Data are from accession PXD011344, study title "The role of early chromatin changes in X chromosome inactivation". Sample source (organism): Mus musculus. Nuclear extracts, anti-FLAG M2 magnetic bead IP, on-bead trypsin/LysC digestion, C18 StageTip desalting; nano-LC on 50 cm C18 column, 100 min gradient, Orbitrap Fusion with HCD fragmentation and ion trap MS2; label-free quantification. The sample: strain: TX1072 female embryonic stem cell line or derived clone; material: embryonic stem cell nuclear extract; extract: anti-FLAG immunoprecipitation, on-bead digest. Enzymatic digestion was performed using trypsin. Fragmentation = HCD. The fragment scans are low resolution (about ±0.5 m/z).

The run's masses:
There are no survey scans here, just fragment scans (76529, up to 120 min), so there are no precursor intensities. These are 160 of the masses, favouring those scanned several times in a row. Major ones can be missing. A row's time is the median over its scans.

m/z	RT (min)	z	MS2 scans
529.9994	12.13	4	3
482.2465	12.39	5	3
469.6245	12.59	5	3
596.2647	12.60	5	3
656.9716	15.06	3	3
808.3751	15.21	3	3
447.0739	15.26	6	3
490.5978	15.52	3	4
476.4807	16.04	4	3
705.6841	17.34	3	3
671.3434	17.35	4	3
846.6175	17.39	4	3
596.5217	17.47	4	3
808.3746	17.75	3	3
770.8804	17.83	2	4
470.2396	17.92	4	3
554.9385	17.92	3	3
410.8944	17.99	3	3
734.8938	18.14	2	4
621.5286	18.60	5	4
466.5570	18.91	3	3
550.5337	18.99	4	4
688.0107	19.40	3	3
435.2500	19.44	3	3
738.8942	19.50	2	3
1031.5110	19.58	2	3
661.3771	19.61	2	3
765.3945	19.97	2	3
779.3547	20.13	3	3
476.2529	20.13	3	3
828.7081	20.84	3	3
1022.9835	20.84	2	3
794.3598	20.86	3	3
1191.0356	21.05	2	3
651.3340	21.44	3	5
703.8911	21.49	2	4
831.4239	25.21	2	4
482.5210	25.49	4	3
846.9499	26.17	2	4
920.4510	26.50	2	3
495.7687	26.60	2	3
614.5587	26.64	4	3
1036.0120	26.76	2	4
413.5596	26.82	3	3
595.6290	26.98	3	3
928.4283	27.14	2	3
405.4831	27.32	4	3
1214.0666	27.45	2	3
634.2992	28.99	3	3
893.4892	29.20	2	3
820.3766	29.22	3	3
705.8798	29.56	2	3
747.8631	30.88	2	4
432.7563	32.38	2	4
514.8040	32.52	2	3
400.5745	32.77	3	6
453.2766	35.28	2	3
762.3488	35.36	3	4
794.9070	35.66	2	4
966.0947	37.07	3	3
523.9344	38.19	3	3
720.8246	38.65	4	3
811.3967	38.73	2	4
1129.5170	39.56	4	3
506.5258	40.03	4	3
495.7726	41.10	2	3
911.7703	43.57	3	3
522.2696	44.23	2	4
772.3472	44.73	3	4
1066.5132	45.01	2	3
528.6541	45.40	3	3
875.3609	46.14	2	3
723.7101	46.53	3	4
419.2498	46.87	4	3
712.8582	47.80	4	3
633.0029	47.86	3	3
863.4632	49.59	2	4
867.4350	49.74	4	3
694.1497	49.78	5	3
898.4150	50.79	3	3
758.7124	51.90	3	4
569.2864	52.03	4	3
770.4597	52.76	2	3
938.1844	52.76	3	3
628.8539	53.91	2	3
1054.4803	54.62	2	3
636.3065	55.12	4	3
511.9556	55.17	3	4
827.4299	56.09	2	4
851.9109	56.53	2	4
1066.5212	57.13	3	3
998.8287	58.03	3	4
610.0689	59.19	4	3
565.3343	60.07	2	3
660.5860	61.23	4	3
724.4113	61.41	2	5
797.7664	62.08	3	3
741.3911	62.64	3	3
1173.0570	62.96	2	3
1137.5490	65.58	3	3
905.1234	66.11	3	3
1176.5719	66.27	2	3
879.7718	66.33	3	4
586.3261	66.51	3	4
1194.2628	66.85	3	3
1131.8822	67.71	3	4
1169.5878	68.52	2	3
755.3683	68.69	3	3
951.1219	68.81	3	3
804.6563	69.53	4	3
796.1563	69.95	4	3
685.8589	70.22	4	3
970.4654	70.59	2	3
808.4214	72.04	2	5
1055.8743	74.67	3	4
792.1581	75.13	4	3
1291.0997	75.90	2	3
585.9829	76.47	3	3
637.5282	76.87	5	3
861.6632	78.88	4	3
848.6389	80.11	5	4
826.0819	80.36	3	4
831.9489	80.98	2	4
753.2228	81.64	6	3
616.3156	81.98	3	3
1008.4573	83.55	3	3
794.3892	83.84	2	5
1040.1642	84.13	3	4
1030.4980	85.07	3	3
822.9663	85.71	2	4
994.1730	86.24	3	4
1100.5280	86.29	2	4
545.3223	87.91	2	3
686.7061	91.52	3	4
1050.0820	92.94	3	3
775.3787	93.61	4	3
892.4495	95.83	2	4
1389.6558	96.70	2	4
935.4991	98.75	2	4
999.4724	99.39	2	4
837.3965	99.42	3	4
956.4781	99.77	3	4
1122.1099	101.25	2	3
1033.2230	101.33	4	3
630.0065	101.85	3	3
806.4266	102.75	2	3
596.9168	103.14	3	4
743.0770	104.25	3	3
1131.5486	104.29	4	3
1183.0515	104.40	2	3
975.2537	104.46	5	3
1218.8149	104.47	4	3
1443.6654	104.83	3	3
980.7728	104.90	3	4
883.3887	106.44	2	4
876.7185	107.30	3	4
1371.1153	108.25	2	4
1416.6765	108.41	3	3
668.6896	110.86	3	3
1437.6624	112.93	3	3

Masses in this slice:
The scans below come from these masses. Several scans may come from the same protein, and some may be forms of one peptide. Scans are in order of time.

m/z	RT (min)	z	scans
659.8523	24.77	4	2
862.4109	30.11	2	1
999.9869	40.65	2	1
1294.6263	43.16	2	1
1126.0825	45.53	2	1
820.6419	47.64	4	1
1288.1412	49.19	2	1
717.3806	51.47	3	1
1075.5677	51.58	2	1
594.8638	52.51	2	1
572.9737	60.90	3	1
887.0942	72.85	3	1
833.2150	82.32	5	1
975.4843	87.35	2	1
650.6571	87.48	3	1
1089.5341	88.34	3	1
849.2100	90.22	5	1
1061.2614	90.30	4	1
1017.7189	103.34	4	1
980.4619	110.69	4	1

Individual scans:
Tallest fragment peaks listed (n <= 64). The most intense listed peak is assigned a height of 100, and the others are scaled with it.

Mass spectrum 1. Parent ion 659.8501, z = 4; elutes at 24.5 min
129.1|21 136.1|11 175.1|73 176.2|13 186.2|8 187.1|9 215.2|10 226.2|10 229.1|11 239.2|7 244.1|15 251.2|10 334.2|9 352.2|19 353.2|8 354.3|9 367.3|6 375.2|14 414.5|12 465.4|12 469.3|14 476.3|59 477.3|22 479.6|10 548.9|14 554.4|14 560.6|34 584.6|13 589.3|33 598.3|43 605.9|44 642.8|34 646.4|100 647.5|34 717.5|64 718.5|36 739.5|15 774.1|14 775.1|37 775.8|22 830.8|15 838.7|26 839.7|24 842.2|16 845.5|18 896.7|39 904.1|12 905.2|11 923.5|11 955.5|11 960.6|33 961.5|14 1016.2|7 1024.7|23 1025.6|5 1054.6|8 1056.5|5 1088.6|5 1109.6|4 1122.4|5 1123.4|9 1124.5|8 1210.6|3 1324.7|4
Fragment annotation:
m/z 175.1: y1
m/z 375.2: y3
m/z 476.3: y4
m/z 477.3: y4 isotope
m/z 589.3: y5
m/z 598.3: b16 3+
m/z 646.4: y6
m/z 647.5: y6 isotope
m/z 717.5: y7
m/z 718.5: y7 isotope
m/z 775.1: b14 2+
m/z 842.2: y23 3+
m/z 845.5: y8
m/z 896.7: b16 2+
m/z 960.6: y9 or b17 2+
m/z 1024.7: b19 2+
m/z 1088.6: y10
Proposed peptides:
* LPSDRPSNKVQTPQQDQAGITSIR, probability 0.90
From: Unconventional myosin-XIX (Myo19, Q5SV80)

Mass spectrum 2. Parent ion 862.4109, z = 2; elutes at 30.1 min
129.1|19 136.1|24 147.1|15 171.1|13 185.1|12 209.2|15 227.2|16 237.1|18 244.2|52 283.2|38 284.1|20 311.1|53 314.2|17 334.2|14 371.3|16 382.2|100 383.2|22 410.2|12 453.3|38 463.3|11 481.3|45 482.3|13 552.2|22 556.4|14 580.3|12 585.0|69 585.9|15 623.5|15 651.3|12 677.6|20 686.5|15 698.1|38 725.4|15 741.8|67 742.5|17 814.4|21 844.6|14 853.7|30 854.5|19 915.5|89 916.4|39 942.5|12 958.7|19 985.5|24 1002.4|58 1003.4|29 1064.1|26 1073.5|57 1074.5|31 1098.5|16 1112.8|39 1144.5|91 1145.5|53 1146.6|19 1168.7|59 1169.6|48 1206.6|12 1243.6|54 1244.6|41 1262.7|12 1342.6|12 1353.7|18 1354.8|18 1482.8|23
Fragment annotation:
m/z 129.1: y1-H2O
m/z 136.1: Y immonium
m/z 147.1: y1
m/z 283.2: a2
m/z 311.1: b2
m/z 382.2: b3
m/z 383.2: b3 isotope
m/z 453.3: a4
m/z 463.3: b4-H2O
m/z 481.3: b4
m/z 482.3: b4 isotope
m/z 552.2: a5
m/z 580.3: b5
m/z 623.5: a6
m/z 651.3: b6
m/z 853.7: prec-H2O 2+
m/z 915.5: y8
m/z 916.4: y8 isotope
m/z 985.5: y9-NH3
m/z 1002.4: y9
m/z 1003.4: y9 isotope
m/z 1073.5: y10
m/z 1074.5: y10 isotope
m/z 1144.5: y11
m/z 1145.5: y11 isotope
m/z 1243.6: y12
m/z 1244.6: y12 isotope
m/z 1342.6: y13
Proposed peptides:
* FYAVVAASPTSCENHK, probability 0.99
From: Unconventional myosin-XIX (Myo19, Q5SV80)

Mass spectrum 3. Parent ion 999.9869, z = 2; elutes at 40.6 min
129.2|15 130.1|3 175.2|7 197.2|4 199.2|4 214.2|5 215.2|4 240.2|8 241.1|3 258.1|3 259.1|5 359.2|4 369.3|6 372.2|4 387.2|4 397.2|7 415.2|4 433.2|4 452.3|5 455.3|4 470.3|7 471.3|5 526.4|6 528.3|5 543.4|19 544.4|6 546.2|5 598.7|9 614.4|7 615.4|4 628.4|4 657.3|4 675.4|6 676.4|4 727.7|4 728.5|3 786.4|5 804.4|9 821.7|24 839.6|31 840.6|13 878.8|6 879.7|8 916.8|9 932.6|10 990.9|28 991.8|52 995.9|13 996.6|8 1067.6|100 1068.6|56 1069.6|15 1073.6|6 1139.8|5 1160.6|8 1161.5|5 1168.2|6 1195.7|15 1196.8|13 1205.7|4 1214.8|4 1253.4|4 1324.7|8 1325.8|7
Fragment annotation:
m/z 175.2: y1
m/z 372.2: y3-NH3
m/z 387.2: a4
m/z 397.2: b4-H2O
m/z 415.2: b4
m/z 526.4: y5-NH3
m/z 528.3: b5-H2O
m/z 543.4: y5
m/z 544.4: y5 isotope
m/z 546.2: b5
m/z 598.7: y11 2+
m/z 614.4: y6
m/z 657.3: b6-H2O
m/z 675.4: b6
m/z 786.4: b7-H2O
m/z 804.4: b7
m/z 821.7: y15 2+
m/z 839.6: y8
m/z 840.6: y8 isotope
m/z 932.6: b8
m/z 990.9: prec-H2O 2+
m/z 1067.6: y10
m/z 1068.6: y10 isotope
m/z 1160.6: b10
m/z 1161.5: b10 isotope
m/z 1195.7: y11
m/z 1196.8: y11 isotope
m/z 1324.7: y12
m/z 1325.8: y12 isotope
Proposed peptides:
* ELDGMEEKPMPQAPGTLR, probability 0.99
From: Unconventional myosin-XIX (Myo19, Q5SV80)

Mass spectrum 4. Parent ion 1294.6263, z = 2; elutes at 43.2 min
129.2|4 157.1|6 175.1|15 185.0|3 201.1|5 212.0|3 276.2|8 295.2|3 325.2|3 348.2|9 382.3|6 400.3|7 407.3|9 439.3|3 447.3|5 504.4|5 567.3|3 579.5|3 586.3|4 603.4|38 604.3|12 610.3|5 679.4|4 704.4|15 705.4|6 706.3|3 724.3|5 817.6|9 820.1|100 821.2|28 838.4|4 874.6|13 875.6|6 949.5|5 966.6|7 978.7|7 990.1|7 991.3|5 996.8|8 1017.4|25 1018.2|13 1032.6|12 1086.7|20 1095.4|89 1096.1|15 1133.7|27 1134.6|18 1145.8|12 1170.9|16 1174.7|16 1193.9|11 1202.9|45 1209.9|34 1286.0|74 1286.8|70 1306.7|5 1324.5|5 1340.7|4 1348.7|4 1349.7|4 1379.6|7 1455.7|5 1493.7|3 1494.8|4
Fragment annotation:
m/z 175.1: y1
m/z 185.0: b2
m/z 276.2: y2
m/z 382.3: b5-H2O
m/z 400.3: b5
m/z 407.3: y3
m/z 586.3: y5-NH3
m/z 603.4: y5
m/z 604.3: y5 isotope
m/z 610.3: b7
m/z 704.4: y6
m/z 705.4: y6 isotope
m/z 724.3: b8
m/z 817.6: y7
m/z 838.4: b9
m/z 874.6: y8
m/z 875.6: y8 isotope
m/z 949.5: b10-NH3
m/z 966.6: b10
m/z 990.1: y18 2+
m/z 1032.6: y10
m/z 1095.4: y20 2+
m/z 1133.7: y11
m/z 1134.6: y11 isotope
m/z 1145.8: y21 2+
m/z 1193.9: y23-H2O 2+
m/z 1202.9: y23 2+
m/z 1286.0: prec-H2O 2+
m/z 1340.7: b13
m/z 1379.6: y13
m/z 1455.7: b14
m/z 1493.7: y14
Proposed peptides:
* SPGGTPLNNKENMDTGTGLTPVMTR, probability 0.99
From: Proline-rich protein 11 (Prr11, Q8BHE0)

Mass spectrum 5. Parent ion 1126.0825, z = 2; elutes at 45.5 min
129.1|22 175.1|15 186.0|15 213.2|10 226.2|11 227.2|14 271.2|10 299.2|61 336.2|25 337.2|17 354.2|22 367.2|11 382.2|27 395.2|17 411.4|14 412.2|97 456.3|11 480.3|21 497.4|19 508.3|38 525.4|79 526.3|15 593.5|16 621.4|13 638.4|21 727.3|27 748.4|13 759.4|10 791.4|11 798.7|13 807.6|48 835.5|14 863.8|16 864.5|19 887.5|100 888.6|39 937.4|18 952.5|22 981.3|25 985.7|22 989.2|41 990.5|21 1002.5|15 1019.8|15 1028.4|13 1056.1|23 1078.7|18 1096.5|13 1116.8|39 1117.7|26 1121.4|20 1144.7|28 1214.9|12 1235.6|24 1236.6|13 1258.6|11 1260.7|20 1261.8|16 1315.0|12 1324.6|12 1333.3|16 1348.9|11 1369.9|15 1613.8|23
Fragment annotation:
m/z 129.1: y1-H2O
m/z 186.0: b2
m/z 271.2: a3
m/z 299.2: b3
m/z 395.2: b4-NH3
m/z 412.2: b4
m/z 497.4: a5
m/z 508.3: b5-NH3
m/z 525.4: b5
m/z 526.3: b5 isotope
m/z 621.4: b6-NH3
m/z 638.4: b6
m/z 807.6: y14 2+
m/z 864.5: b8
m/z 887.5: y8
m/z 888.6: y8 isotope
m/z 1002.5: y9
m/z 1116.8: prec-H2O 2+
m/z 1258.6: y11
m/z 1613.8: y14
Proposed peptides:
* NALLLLPEEQQDPKQENGSK, probability 0.99
From: CCR4-NOT transcription complex subunit 10 (Cnot10, Q8BH15)

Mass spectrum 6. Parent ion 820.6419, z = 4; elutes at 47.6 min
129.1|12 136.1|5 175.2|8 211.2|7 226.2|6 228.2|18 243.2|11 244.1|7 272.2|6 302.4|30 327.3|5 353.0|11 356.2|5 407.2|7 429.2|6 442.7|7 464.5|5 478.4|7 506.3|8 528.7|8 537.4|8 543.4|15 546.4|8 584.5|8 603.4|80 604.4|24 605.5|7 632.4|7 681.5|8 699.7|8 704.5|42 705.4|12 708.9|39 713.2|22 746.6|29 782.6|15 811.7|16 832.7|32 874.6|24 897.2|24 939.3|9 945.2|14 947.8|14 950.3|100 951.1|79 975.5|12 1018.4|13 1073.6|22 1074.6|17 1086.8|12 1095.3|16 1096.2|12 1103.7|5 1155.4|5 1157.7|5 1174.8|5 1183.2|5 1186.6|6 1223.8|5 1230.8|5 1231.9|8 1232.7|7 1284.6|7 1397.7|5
Relative to scan 4, the neutral mass is about 691.30 Da heavier. Recurring here: that scan's y1, y3, y5, y6, y8 and y20 2+.
Fragment annotation:
m/z 175.2: y1
m/z 211.2: b2-NH3
m/z 228.2: b2
m/z 302.4: y5 2+
m/z 327.3: b3
m/z 353.0: y6 2+
m/z 407.2: y3
m/z 506.3: y4
m/z 603.4: y5
m/z 604.4: y5 isotope
m/z 681.5: b6-H3PO4
m/z 704.5: y6
m/z 705.4: y6 isotope
m/z 874.6: y8
m/z 951.1: b17 2+
m/z 975.5: y9
m/z 1018.4: y28 3+
m/z 1073.6: b10-H2O
m/z 1074.6: b10-H2O isotope
m/z 1095.3: y20 2+
m/z 1183.2: b23-H3PO4 2+
m/z 1230.8: y12-H2O
m/z 1231.9: b23 2+ or y12-NH3
m/z 1284.6: b12-NH3
m/z 1397.7: b13-H2O
Proposed peptides:
* VQVERS[Phospho]PGGTPLNNKENMDTGTGLTPVMTR, probability 0.55
* VQVERSPGGT[Phospho]PLNNKENMDTGTGLTPVMTR, probability 0.40
From: Proline-rich protein 11 (Prr11, Q8BHE0)

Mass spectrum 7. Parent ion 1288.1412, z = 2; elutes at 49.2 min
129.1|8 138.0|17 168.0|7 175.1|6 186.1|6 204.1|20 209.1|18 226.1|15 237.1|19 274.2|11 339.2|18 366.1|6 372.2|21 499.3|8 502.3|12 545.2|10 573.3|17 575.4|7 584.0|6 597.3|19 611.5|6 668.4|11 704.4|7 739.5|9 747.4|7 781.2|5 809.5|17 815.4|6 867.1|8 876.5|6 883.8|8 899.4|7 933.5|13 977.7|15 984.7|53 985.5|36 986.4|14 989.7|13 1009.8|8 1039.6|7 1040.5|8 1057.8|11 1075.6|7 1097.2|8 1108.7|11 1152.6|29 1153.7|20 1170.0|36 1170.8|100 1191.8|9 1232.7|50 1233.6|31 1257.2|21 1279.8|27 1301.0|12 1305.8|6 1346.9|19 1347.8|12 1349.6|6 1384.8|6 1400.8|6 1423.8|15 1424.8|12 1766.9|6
Fragment annotation:
m/z 129.1: y1-H2O
m/z 209.1: a2
m/z 237.1: b2
m/z 372.2: y3
m/z 575.4: b5
m/z 597.3: y5
m/z 668.4: y6
m/z 704.4: b12 2+
m/z 739.5: y7
m/z 809.5: b7
m/z 876.5: y8
m/z 883.8: y15 2+
m/z 1039.6: y9
m/z 1057.8: y18 2+
m/z 1170.0: y20 2+
m/z 1766.9: y15
Proposed peptides:
* HVPQLYAPELMQEYHAAPQPQK, probability 0.99
From: Unconventional myosin-XIX (Myo19, Q5SV80)

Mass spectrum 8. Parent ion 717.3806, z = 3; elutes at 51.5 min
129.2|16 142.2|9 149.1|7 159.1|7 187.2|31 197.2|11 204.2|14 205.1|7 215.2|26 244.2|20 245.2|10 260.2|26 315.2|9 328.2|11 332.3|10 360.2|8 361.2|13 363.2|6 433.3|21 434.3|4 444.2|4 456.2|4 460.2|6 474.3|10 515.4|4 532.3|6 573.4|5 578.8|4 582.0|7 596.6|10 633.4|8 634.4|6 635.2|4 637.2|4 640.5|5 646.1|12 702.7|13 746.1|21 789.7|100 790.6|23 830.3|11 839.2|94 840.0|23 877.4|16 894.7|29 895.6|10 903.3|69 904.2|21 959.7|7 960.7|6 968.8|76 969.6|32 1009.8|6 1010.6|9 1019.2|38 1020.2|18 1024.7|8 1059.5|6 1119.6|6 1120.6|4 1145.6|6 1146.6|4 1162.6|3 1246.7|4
Fragment annotation:
m/z 129.2: y1-H2O
m/z 187.2: a2
m/z 197.2: b2-H2O
m/z 204.2: y2
m/z 215.2: b2
m/z 315.2: y3-NH3
m/z 328.2: b3-H2O
m/z 332.3: y3
m/z 433.3: y4
m/z 434.3: y4 isotope
m/z 456.2: b4-H2O
m/z 474.3: b4
m/z 515.4: y5-NH3
m/z 532.3: y5
m/z 582.0: y10 2+
m/z 633.4: y6
m/z 646.1: y11 2+ or y17 3+
m/z 702.7: y12 2+
m/z 746.1: y13 2+
m/z 789.7: y14 2+
m/z 839.2: y15 2+
m/z 877.4: y8
m/z 903.3: y16 2+
m/z 968.8: y17 2+
m/z 1019.2: y18 2+
m/z 1145.6: y10-NH3
m/z 1146.6: y10-NH3 isotope
m/z 1162.6: y10
Proposed peptides:
* LTMQVSSLQREPFTVTQGK, probability 0.99
From: Protein DEK (Dek, Q7TNV0)

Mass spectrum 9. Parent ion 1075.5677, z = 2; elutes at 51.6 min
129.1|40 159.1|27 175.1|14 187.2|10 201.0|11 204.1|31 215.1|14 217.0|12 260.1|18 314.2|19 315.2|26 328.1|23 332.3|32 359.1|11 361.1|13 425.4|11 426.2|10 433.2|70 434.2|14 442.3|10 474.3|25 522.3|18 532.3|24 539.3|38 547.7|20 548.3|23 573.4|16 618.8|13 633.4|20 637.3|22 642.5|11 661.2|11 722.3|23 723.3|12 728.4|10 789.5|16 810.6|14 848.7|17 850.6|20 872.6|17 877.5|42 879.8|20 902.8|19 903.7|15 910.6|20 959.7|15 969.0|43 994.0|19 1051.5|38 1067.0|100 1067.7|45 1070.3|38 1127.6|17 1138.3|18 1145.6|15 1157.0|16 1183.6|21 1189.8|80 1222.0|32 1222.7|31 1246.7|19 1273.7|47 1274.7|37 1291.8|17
The same neutral mass as scan 8, in a different charge state and at about the same time. Recurring here: that scan's y2, y3, y4, y5, y6, y8, y14 2+ and y17 2+.
Fragment annotation:
m/z 129.1: y1-H2O
m/z 187.2: a2 or y2-NH3
m/z 204.1: y2
m/z 215.1: b2
m/z 314.2: y3-H2O
m/z 315.2: y3-NH3
m/z 328.1: b3-H2O
m/z 332.3: y3
m/z 433.2: y4
m/z 434.2: y4 isotope
m/z 474.3: b4
m/z 532.3: y5
m/z 573.4: b5
m/z 633.4: y6
m/z 789.5: y14 2+
m/z 877.5: y8
m/z 969.0: y17 2+
m/z 1067.0: prec-H2O 2+
m/z 1127.6: b10-NH3
m/z 1145.6: y10-NH3
m/z 1273.7: b11
m/z 1274.7: b11 isotope
Proposed peptides:
* LTMQVSSLQREPFTVTQGK, probability 0.99
From: Protein DEK (Dek, Q7TNV0)

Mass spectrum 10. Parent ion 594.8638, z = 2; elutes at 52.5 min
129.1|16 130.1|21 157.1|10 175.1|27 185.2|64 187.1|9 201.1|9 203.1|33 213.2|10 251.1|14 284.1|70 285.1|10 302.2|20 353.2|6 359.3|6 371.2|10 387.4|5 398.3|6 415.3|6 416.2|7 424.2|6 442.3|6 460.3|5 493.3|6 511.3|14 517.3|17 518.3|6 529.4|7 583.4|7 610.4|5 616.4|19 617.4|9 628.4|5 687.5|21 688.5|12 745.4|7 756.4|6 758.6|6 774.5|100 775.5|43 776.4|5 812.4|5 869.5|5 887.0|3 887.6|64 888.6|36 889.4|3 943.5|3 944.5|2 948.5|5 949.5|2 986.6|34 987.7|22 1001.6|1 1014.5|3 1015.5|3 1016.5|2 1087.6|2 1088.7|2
Fragment annotation:
m/z 129.1: y1-H2O
m/z 130.1: y1-NH3
m/z 175.1: a2
m/z 185.2: b2-H2O
m/z 203.1: b2
m/z 284.1: b3-H2O
m/z 302.2: b3
m/z 359.3: y3
m/z 387.4: a4
m/z 398.3: b4-NH3
m/z 415.3: b4
m/z 442.3: y4-H2O
m/z 460.3: y4
m/z 517.3: y5
m/z 518.3: y5 isotope
m/z 616.4: y6
m/z 617.4: y6 isotope
m/z 687.5: y7
m/z 688.5: y7 isotope
m/z 756.4: y8-H2O
m/z 774.5: y8
m/z 775.5: y8 isotope
m/z 812.4: b9-H2O
m/z 869.5: y9-H2O
m/z 887.6: y9
m/z 888.6: y9 isotope
m/z 943.5: b10
m/z 986.6: y10
m/z 987.7: y10 isotope
m/z 1087.6: y11
Proposed peptides:
* TTVISAVGTIVK, probability 0.99
From: SAP30-binding protein (Sap30bp, Q02614)

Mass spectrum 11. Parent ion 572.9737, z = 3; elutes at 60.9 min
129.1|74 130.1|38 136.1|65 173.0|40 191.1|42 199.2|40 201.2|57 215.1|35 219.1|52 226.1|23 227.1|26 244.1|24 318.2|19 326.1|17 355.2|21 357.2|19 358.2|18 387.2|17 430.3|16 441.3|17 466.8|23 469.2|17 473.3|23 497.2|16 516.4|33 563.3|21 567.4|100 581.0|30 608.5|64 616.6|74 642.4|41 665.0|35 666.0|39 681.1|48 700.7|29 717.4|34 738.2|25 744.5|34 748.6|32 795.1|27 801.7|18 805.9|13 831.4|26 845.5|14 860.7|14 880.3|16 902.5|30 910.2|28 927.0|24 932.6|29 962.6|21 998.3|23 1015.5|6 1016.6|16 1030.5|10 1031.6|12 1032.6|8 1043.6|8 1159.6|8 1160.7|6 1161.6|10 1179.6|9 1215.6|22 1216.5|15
Fragment annotation:
m/z 129.1: y1-H2O
m/z 226.1: b2-H2O
m/z 227.1: b2-NH3
m/z 244.1: b2
m/z 357.2: b3
m/z 466.8: y9 2+
m/z 469.2: b4-NH3
m/z 516.4: y10 2+
m/z 567.4: prec-H2O 3+
m/z 581.0: y11 2+
m/z 616.6: y12 2+
m/z 681.1: y13 2+
m/z 717.4: y7
m/z 795.1: y15 2+
m/z 845.5: y8
m/z 932.6: y9
m/z 1031.6: y10
m/z 1032.6: y10 isotope
Proposed peptides:
* QDLEAEVSKLTGEVAK, probability 0.99
From: Protein diaphanous homolog 1 (Diaph1, O08808)

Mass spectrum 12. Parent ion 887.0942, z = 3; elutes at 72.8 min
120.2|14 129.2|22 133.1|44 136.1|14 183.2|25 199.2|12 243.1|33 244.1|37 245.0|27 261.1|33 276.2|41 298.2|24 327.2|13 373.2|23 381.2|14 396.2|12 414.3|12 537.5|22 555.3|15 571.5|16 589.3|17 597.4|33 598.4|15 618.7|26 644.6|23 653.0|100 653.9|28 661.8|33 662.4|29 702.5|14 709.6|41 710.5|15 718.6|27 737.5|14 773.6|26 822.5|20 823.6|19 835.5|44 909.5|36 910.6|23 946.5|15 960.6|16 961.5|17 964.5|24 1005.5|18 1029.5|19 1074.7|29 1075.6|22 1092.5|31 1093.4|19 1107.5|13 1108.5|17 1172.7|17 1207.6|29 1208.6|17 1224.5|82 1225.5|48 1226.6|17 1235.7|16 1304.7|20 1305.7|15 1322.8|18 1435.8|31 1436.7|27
Fragment annotation:
m/z 120.2: F immonium
m/z 133.1: y1
m/z 243.1: y2-H2O
m/z 244.1: y2-NH3
m/z 261.1: y2
m/z 276.2: b2
m/z 373.2: y3-NH3
m/z 597.4: b5
m/z 598.4: b5 isotope
m/z 618.7: b11 2+
m/z 653.0: b12-H2O 2+
m/z 661.8: b12 2+
m/z 709.6: b13-H2O 2+
m/z 718.6: b13 2+
m/z 822.5: b7
m/z 909.5: b8
m/z 910.6: b8 isotope
m/z 1107.5: b10
m/z 1207.6: y11-NH3
m/z 1208.6: y11-NH3 isotope
m/z 1224.5: y11
m/z 1225.5: y11 isotope
m/z 1235.7: b11
m/z 1322.8: b12
m/z 1435.8: b13
m/z 1436.7: b13 isotope
Proposed peptides:
* FQLAHPQSPTQSLPLSTSSFDEQN, probability 0.99
From: Proline-rich protein 11 (Prr11, Q8BHE0)

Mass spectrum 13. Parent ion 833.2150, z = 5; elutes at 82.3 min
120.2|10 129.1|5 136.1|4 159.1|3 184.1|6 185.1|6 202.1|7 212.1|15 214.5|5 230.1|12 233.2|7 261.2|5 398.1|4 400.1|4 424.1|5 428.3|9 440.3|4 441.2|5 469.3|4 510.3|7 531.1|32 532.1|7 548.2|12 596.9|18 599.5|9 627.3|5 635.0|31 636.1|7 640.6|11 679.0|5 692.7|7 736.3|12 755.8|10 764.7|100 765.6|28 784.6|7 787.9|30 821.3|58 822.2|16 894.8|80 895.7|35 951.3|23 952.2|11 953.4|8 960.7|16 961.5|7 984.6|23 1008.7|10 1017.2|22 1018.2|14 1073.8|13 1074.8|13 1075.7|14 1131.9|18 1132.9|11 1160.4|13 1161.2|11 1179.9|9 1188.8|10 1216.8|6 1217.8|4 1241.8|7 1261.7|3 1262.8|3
Fragment annotation:
m/z 120.2: F immonium
m/z 159.1: W immonium
m/z 202.1: a2
m/z 212.1: b2-H2O
m/z 230.1: b2
m/z 424.1: b4-NH3
m/z 428.3: y3
m/z 441.2: b4
m/z 531.1: y9 2+
m/z 599.5: y10 2+
m/z 627.3: b5
m/z 635.0: y11 2+
m/z 692.7: y12 2+
m/z 736.3: y13 2+ or y6-NH3
m/z 764.7: y14 2+
m/z 821.3: y15 2+
m/z 894.8: y16 2+
m/z 951.3: y17 2+
m/z 984.6: y26 3+
m/z 1008.7: b18-H2O 2+
m/z 1074.8: b19 2+
m/z 1160.4: y21 2+
m/z 1216.8: y22 2+
m/z 1261.7: b22 2+
Proposed peptides:
* NDPNWANSPSKEKDFLSCDLIFLGSDAHPPLLPDRPR, probability 0.99
From: Gap junction beta-5 protein (Gjb5, Q02739)

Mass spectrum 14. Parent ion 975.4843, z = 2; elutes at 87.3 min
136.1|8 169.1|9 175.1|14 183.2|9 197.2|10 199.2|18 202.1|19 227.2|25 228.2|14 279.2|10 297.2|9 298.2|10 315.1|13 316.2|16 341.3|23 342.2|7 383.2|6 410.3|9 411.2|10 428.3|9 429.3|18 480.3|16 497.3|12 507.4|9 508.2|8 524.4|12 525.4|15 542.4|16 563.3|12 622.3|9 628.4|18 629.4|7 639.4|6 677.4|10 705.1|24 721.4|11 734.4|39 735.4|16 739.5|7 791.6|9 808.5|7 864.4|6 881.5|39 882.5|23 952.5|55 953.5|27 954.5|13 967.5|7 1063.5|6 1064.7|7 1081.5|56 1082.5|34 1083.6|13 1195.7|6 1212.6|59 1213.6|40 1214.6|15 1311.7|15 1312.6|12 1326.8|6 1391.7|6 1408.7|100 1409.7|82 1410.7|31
Fragment annotation:
m/z 175.1: y1
m/z 199.2: a2
m/z 227.2: b2
m/z 341.3: b3
m/z 410.3: b4-H2O
m/z 411.2: b4-NH3
m/z 428.3: b4
m/z 524.4: b5-H2O
m/z 525.4: b5-NH3
m/z 542.4: b5
m/z 563.3: y5
m/z 622.3: b6-NH3
m/z 639.4: b6
m/z 677.4: y6
m/z 705.1: y13 2+
m/z 721.4: b7-NH3
m/z 734.4: y7
m/z 735.4: y7 isotope
m/z 864.4: y8-NH3
m/z 881.5: y8
m/z 882.5: y8 isotope
m/z 952.5: y9
m/z 953.5: y9 isotope
m/z 1063.5: y10-H2O
m/z 1064.7: y10-NH3
m/z 1081.5: y10
m/z 1082.5: y10 isotope
m/z 1195.7: y11-NH3
m/z 1212.6: y11
m/z 1213.6: y11 isotope
m/z 1311.7: y12
m/z 1312.6: y12 isotope
m/z 1391.7: y13-NH3
m/z 1408.7: y13
m/z 1409.7: y13 isotope
Proposed peptides:
* ILNSNPVMEAFGNACTLR, probability 0.99
From: Unconventional myosin-XIX (Myo19, Q5SV80)

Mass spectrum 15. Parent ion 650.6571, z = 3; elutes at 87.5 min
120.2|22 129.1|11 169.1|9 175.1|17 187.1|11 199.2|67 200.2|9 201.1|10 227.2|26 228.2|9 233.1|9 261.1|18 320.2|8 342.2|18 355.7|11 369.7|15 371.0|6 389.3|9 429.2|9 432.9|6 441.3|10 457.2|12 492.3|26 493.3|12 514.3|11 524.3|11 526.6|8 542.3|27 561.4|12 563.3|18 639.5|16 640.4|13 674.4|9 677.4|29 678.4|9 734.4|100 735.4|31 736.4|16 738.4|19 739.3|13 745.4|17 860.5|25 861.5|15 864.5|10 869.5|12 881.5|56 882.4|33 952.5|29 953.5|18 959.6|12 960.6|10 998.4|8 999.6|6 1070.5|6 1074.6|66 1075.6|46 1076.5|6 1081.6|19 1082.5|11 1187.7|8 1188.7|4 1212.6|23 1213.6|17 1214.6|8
Same neutral mass as scan 14, in a different charge state and at about the same time. The peaks in common include that scan's y1, y5, y6, y7, y8, y9, y10 and y11.
Fragment annotation:
m/z 120.2: F immonium
m/z 175.1: y1
m/z 199.2: a2
m/z 227.2: b2
m/z 320.2: b6 2+
m/z 389.3: y3
m/z 441.3: y8 2+
m/z 492.3: y4
m/z 493.3: y4 isotope
m/z 514.3: a5
m/z 524.3: b5-H2O
m/z 542.3: b5
m/z 563.3: y5
m/z 639.5: b6
m/z 677.4: y6
m/z 678.4: y6 isotope
m/z 734.4: y7
m/z 735.4: y7 isotope
m/z 738.4: b7
m/z 869.5: b8
m/z 881.5: y8
m/z 882.4: y8 isotope
m/z 952.5: y9
m/z 953.5: y9 isotope
m/z 998.4: b9
m/z 999.6: b9 isotope
m/z 1081.6: y10
m/z 1082.5: y10 isotope
m/z 1212.6: y11
m/z 1213.6: y11 isotope
Proposed peptides:
* ILNSNPVMEAFGNACTLR, probability 0.99
From: Unconventional myosin-XIX (Myo19, Q5SV80)

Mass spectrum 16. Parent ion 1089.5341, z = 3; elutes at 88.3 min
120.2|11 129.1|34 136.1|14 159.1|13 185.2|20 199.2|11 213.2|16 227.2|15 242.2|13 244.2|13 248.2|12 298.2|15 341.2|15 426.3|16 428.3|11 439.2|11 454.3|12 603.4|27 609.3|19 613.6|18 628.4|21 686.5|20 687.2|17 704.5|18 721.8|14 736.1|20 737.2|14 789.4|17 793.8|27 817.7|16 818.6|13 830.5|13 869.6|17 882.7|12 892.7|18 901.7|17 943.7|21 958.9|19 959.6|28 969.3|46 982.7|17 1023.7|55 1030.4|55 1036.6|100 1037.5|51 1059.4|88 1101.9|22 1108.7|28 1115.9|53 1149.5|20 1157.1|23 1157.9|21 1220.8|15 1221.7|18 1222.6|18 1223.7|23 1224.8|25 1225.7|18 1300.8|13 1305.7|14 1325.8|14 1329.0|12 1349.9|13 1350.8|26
Fragment annotation:
m/z 120.2: F immonium
m/z 129.1: y1-H2O
m/z 185.2: a2
m/z 213.2: b2
m/z 248.2: y2
m/z 341.2: b4
m/z 454.3: b5
m/z 609.3: y5
m/z 686.5: b7-H2O or b13 2+
m/z 704.5: b7
m/z 736.1: b14 2+
m/z 793.8: b15 2+
m/z 817.7: b8
m/z 892.7: b17-H2O 2+
m/z 901.7: b17 2+
m/z 1023.7: b19 2+
m/z 1036.6: y9
m/z 1037.5: y9 isotope
m/z 1059.4: b20 2+
m/z 1115.9: b21 2+
m/z 1149.5: y10
m/z 1220.8: y11
m/z 1224.8: b12
m/z 1225.7: b12 isotope
m/z 1349.9: y12
Proposed peptides:
* VLAGLLHLGNVHFVDSEDEALPCQVMDDTK as its M+1 isotope, probability 0.80
* VLAGLLHLGN[Deamidated]VHFVDSEDEALPCQVMDDTK, probability 0.20
From: Unconventional myosin-XIX (Myo19, Q5SV80)

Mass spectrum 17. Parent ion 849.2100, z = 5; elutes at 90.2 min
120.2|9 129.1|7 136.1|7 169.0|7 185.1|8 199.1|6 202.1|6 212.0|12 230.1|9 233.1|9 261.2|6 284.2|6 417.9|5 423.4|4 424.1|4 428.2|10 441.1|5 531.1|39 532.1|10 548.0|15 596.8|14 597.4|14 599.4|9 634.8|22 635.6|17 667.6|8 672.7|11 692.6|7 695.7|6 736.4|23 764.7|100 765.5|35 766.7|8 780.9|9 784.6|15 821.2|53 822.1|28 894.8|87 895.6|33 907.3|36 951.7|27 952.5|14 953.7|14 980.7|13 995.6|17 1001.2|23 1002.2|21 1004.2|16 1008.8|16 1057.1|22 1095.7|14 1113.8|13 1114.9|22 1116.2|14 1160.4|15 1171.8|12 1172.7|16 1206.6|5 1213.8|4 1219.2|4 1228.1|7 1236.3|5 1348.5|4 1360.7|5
Relative to scan 13, this peptide measures about 79.98 Da heavier. Shared peaks include that scan's y3, y9 2+, y11 2+, y12 2+, y14 2+, y15 2+, y16 2+ and y21 2+. Moved by the same mass, divided by the ion's charge: scan 13's b19 2+ to 1114.9.
Fragment annotation:
m/z 120.2: F immonium
m/z 202.1: a2
m/z 212.0: b2-H2O
m/z 230.1: b2
m/z 424.1: b4-NH3
m/z 428.2: y3
m/z 441.1: b4
m/z 531.1: y9 2+
m/z 597.4: b11-H3PO4 2+
m/z 599.4: y10 2+ or a5
m/z 634.8: y11 2+
m/z 692.6: y12 2+
m/z 736.4: y6-NH3 or y13 2+
m/z 764.7: y14 2+
m/z 821.2: y15 2+
m/z 894.8: y16 2+
m/z 1008.8: b18-H3PO4 2+
m/z 1114.9: b19 2+
m/z 1160.4: y21 2+
m/z 1171.8: b20 2+
m/z 1219.2: b21-H2O 2+
m/z 1228.1: b21 2+
Proposed peptides:
* NDPNWANS[Phospho]PSKEKDFLSCDLIFLGSDAHPPLLPDRPR, probability 0.65
* NDPNWANSPS[Phospho]KEKDFLSCDLIFLGSDAHPPLLPDRPR, probability 0.10
From: Gap junction beta-5 protein (Gjb5, Q02739), if the peptide is right

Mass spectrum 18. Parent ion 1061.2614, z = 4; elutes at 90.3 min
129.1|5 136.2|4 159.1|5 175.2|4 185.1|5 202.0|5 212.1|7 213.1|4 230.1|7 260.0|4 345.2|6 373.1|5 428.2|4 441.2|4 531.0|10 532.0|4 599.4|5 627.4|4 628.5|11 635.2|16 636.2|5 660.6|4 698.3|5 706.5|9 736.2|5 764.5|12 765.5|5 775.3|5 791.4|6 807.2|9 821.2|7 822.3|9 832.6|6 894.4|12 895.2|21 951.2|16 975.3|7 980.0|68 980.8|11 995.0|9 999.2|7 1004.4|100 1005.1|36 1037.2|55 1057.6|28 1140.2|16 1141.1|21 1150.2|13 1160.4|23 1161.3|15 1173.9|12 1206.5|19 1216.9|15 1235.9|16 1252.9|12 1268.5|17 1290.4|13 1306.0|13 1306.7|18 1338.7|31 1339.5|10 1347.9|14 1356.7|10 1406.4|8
Against scan 13, this peptide measures about 79.98 Da heavier. Shared peaks include scan 13's y3, y9 2+, y11 2+, y14 2+, y15 2+, y16 2+, y21 2+ and y22 2+.
Fragment annotation:
m/z 159.1: W immonium
m/z 175.2: y1
m/z 202.0: a2
m/z 212.1: b2-H2O
m/z 230.1: b2
m/z 428.2: y3
m/z 441.2: b4
m/z 531.0: y9 2+
m/z 627.4: b5
m/z 635.2: y11 2+
m/z 698.3: b6
m/z 764.5: y14 2+
m/z 821.2: y15 2+
m/z 832.6: b14 2+
m/z 894.4: y16 2+
m/z 951.2: y17 2+ or a8
m/z 1037.2: prec-H3PO4 4+
m/z 1057.6: b18 2+
m/z 1160.4: y21 2+
m/z 1216.9: y22 2+
m/z 1252.9: b22-H3PO4 2+
m/z 1290.4: y23 2+
m/z 1306.0: y34 3+ or y35-H3PO4 3+
m/z 1338.7: y35 3+ or y24-H2O 2+
m/z 1347.9: y24 2+
m/z 1356.7: b36 3+
Proposed peptides:
* NDPNWANS[Phospho]PSKEKDFLSCDLIFLGSDAHPPLLPDRPR, probability 0.75
* NDPNWANSPS[Phospho]KEKDFLSCDLIFLGSDAHPPLLPDRPR, probability 0.15
From: Gap junction beta-5 protein (Gjb5, Q02739)

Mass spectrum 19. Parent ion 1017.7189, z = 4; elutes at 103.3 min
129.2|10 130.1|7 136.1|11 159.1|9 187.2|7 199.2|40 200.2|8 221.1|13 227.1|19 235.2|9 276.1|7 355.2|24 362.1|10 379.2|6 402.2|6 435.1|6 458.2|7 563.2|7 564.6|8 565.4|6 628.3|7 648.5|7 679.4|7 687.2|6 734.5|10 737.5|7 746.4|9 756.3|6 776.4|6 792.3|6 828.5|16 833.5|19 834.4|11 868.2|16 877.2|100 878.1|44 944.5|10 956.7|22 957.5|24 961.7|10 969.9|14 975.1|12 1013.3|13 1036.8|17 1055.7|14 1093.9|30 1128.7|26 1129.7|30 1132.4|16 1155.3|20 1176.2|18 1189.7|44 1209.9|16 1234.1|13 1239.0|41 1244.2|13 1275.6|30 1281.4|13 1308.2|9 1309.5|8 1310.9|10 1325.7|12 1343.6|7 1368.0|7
Fragment annotation:
m/z 136.1: Y immonium
m/z 159.1: W immonium
m/z 199.2: a2
m/z 227.1: b2
m/z 355.2: b3
m/z 402.2: y4
m/z 828.5: y14 2+
m/z 877.2: y15 2+
m/z 944.5: y8
m/z 961.7: b17 2+
m/z 1013.3: prec-H2O 4+
m/z 1093.9: y28 3+
m/z 1128.7: b10-H2O
m/z 1129.7: b10-NH3
m/z 1275.6: y11
Proposed peptides:
* LIQFCAIDELGTNYPKDMFDPHGWSEDSYYEALAK as its M+1 isotope, probability 0.80
From: SAP30-binding protein (Sap30bp, Q02614), if the peptide is right

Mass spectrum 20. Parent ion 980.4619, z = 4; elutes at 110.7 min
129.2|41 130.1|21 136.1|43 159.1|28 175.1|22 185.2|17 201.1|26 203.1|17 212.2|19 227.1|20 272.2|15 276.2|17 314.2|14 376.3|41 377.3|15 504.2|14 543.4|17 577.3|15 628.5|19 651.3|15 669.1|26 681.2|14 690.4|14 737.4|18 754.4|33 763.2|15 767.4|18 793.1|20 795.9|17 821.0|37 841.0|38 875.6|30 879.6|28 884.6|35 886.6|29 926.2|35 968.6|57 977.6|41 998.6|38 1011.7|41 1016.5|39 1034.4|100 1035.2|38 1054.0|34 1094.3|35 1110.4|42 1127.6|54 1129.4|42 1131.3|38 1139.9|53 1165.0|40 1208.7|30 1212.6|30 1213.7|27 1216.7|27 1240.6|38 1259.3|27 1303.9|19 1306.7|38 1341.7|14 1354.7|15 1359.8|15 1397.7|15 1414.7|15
Fragment annotation:
m/z 159.1: W immonium
m/z 175.1: y1
m/z 201.1: b3 2+
m/z 227.1: b2-H2O
m/z 276.2: y2
m/z 504.2: y4
m/z 651.3: y5
m/z 737.4: y6-NH3
m/z 754.4: y6
m/z 767.4: b13 2+
m/z 821.0: y14 2+
m/z 841.0: b14 2+
m/z 884.6: b15 2+
m/z 977.6: b16 2+
m/z 998.6: y8
m/z 1034.4: b17 2+
m/z 1127.6: y9
m/z 1139.9: b19 2+
m/z 1240.6: y10
m/z 1397.7: y12-NH3
m/z 1414.7: y12
Proposed peptides:
* DERLQWHLPEGTAFSWLPNPESSLEEDCFEVTR as its M+1 isotope, probability 0.98
From: Unconventional myosin-XIX (Myo19, Q5SV80)

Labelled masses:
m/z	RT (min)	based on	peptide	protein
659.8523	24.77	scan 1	LPSDRPSNKVQTPQQDQAGITSIR	Myo19
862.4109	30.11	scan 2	FYAVVAASPTSCENHK	Myo19
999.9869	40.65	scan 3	ELDGMEEKPMPQAPGTLR	Myo19
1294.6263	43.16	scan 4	SPGGTPLNNKENMDTGTGLTPVMTR	Prr11
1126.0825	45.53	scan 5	NALLLLPEEQQDPKQENGSK	Cnot10
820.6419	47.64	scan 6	VQVERS[Phospho]PGGTPLNNKENMDTGTGLTPVMTR (site uncertain)	Prr11
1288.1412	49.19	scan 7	HVPQLYAPELMQEYHAAPQPQK	Myo19
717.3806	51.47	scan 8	LTMQVSSLQREPFTVTQGK	Dek
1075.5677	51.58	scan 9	LTMQVSSLQREPFTVTQGK	Dek
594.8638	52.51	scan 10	TTVISAVGTIVK	Sap30bp
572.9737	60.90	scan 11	QDLEAEVSKLTGEVAK	Diaph1
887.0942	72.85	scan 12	FQLAHPQSPTQSLPLSTSSFDEQN	Prr11
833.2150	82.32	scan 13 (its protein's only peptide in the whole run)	NDPNWANSPSKEKDFLSCDLIFLGSDAHPPLLPDRPR	Gjb5 (rests on one peptide)
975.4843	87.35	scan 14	ILNSNPVMEAFGNACTLR	Myo19
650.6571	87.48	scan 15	ILNSNPVMEAFGNACTLR	Myo19
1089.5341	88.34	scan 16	VLAGLLHLGNVHFVDSEDEALPCQVMDDTK as its M+1 isotope (uncertain)	Myo19
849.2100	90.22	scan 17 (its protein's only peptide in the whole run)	NDPNWANS[Phospho]PSKEKDFLSCDLIFLGSDAHPPLLPDRPR (uncertain)	Gjb5, if the peptide is right (rests on one peptide)
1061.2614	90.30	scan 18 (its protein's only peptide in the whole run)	NDPNWANS[Phospho]PSKEKDFLSCDLIFLGSDAHPPLLPDRPR (site uncertain)	Gjb5 (rests on one peptide)
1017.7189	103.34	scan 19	LIQFCAIDELGTNYPKDMFDPHGWSEDSYYEALAK as its M+1 isotope (uncertain)	Sap30bp, if the peptide is right
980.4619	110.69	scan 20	DERLQWHLPEGTAFSWLPNPESSLEEDCFEVTR as its M+1 isotope	Myo19

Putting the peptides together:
- Scans 1, 2, 3, 7, 14, 15, 16 and 20: 7 peptides of Unconventional myosin-XIX (Myo19, Q5SV80). These scans cover residues 80-101, 148-163, 172-189, 248-280, 299-328, 831-848 and 894-917 of its 963 residues.
- Scans 4, 6 and 12: 3 peptides of Proline-rich protein 11 (Prr11, Q8BHE0). These scans cover residues 310-339 and 345-368 of its 368 residues.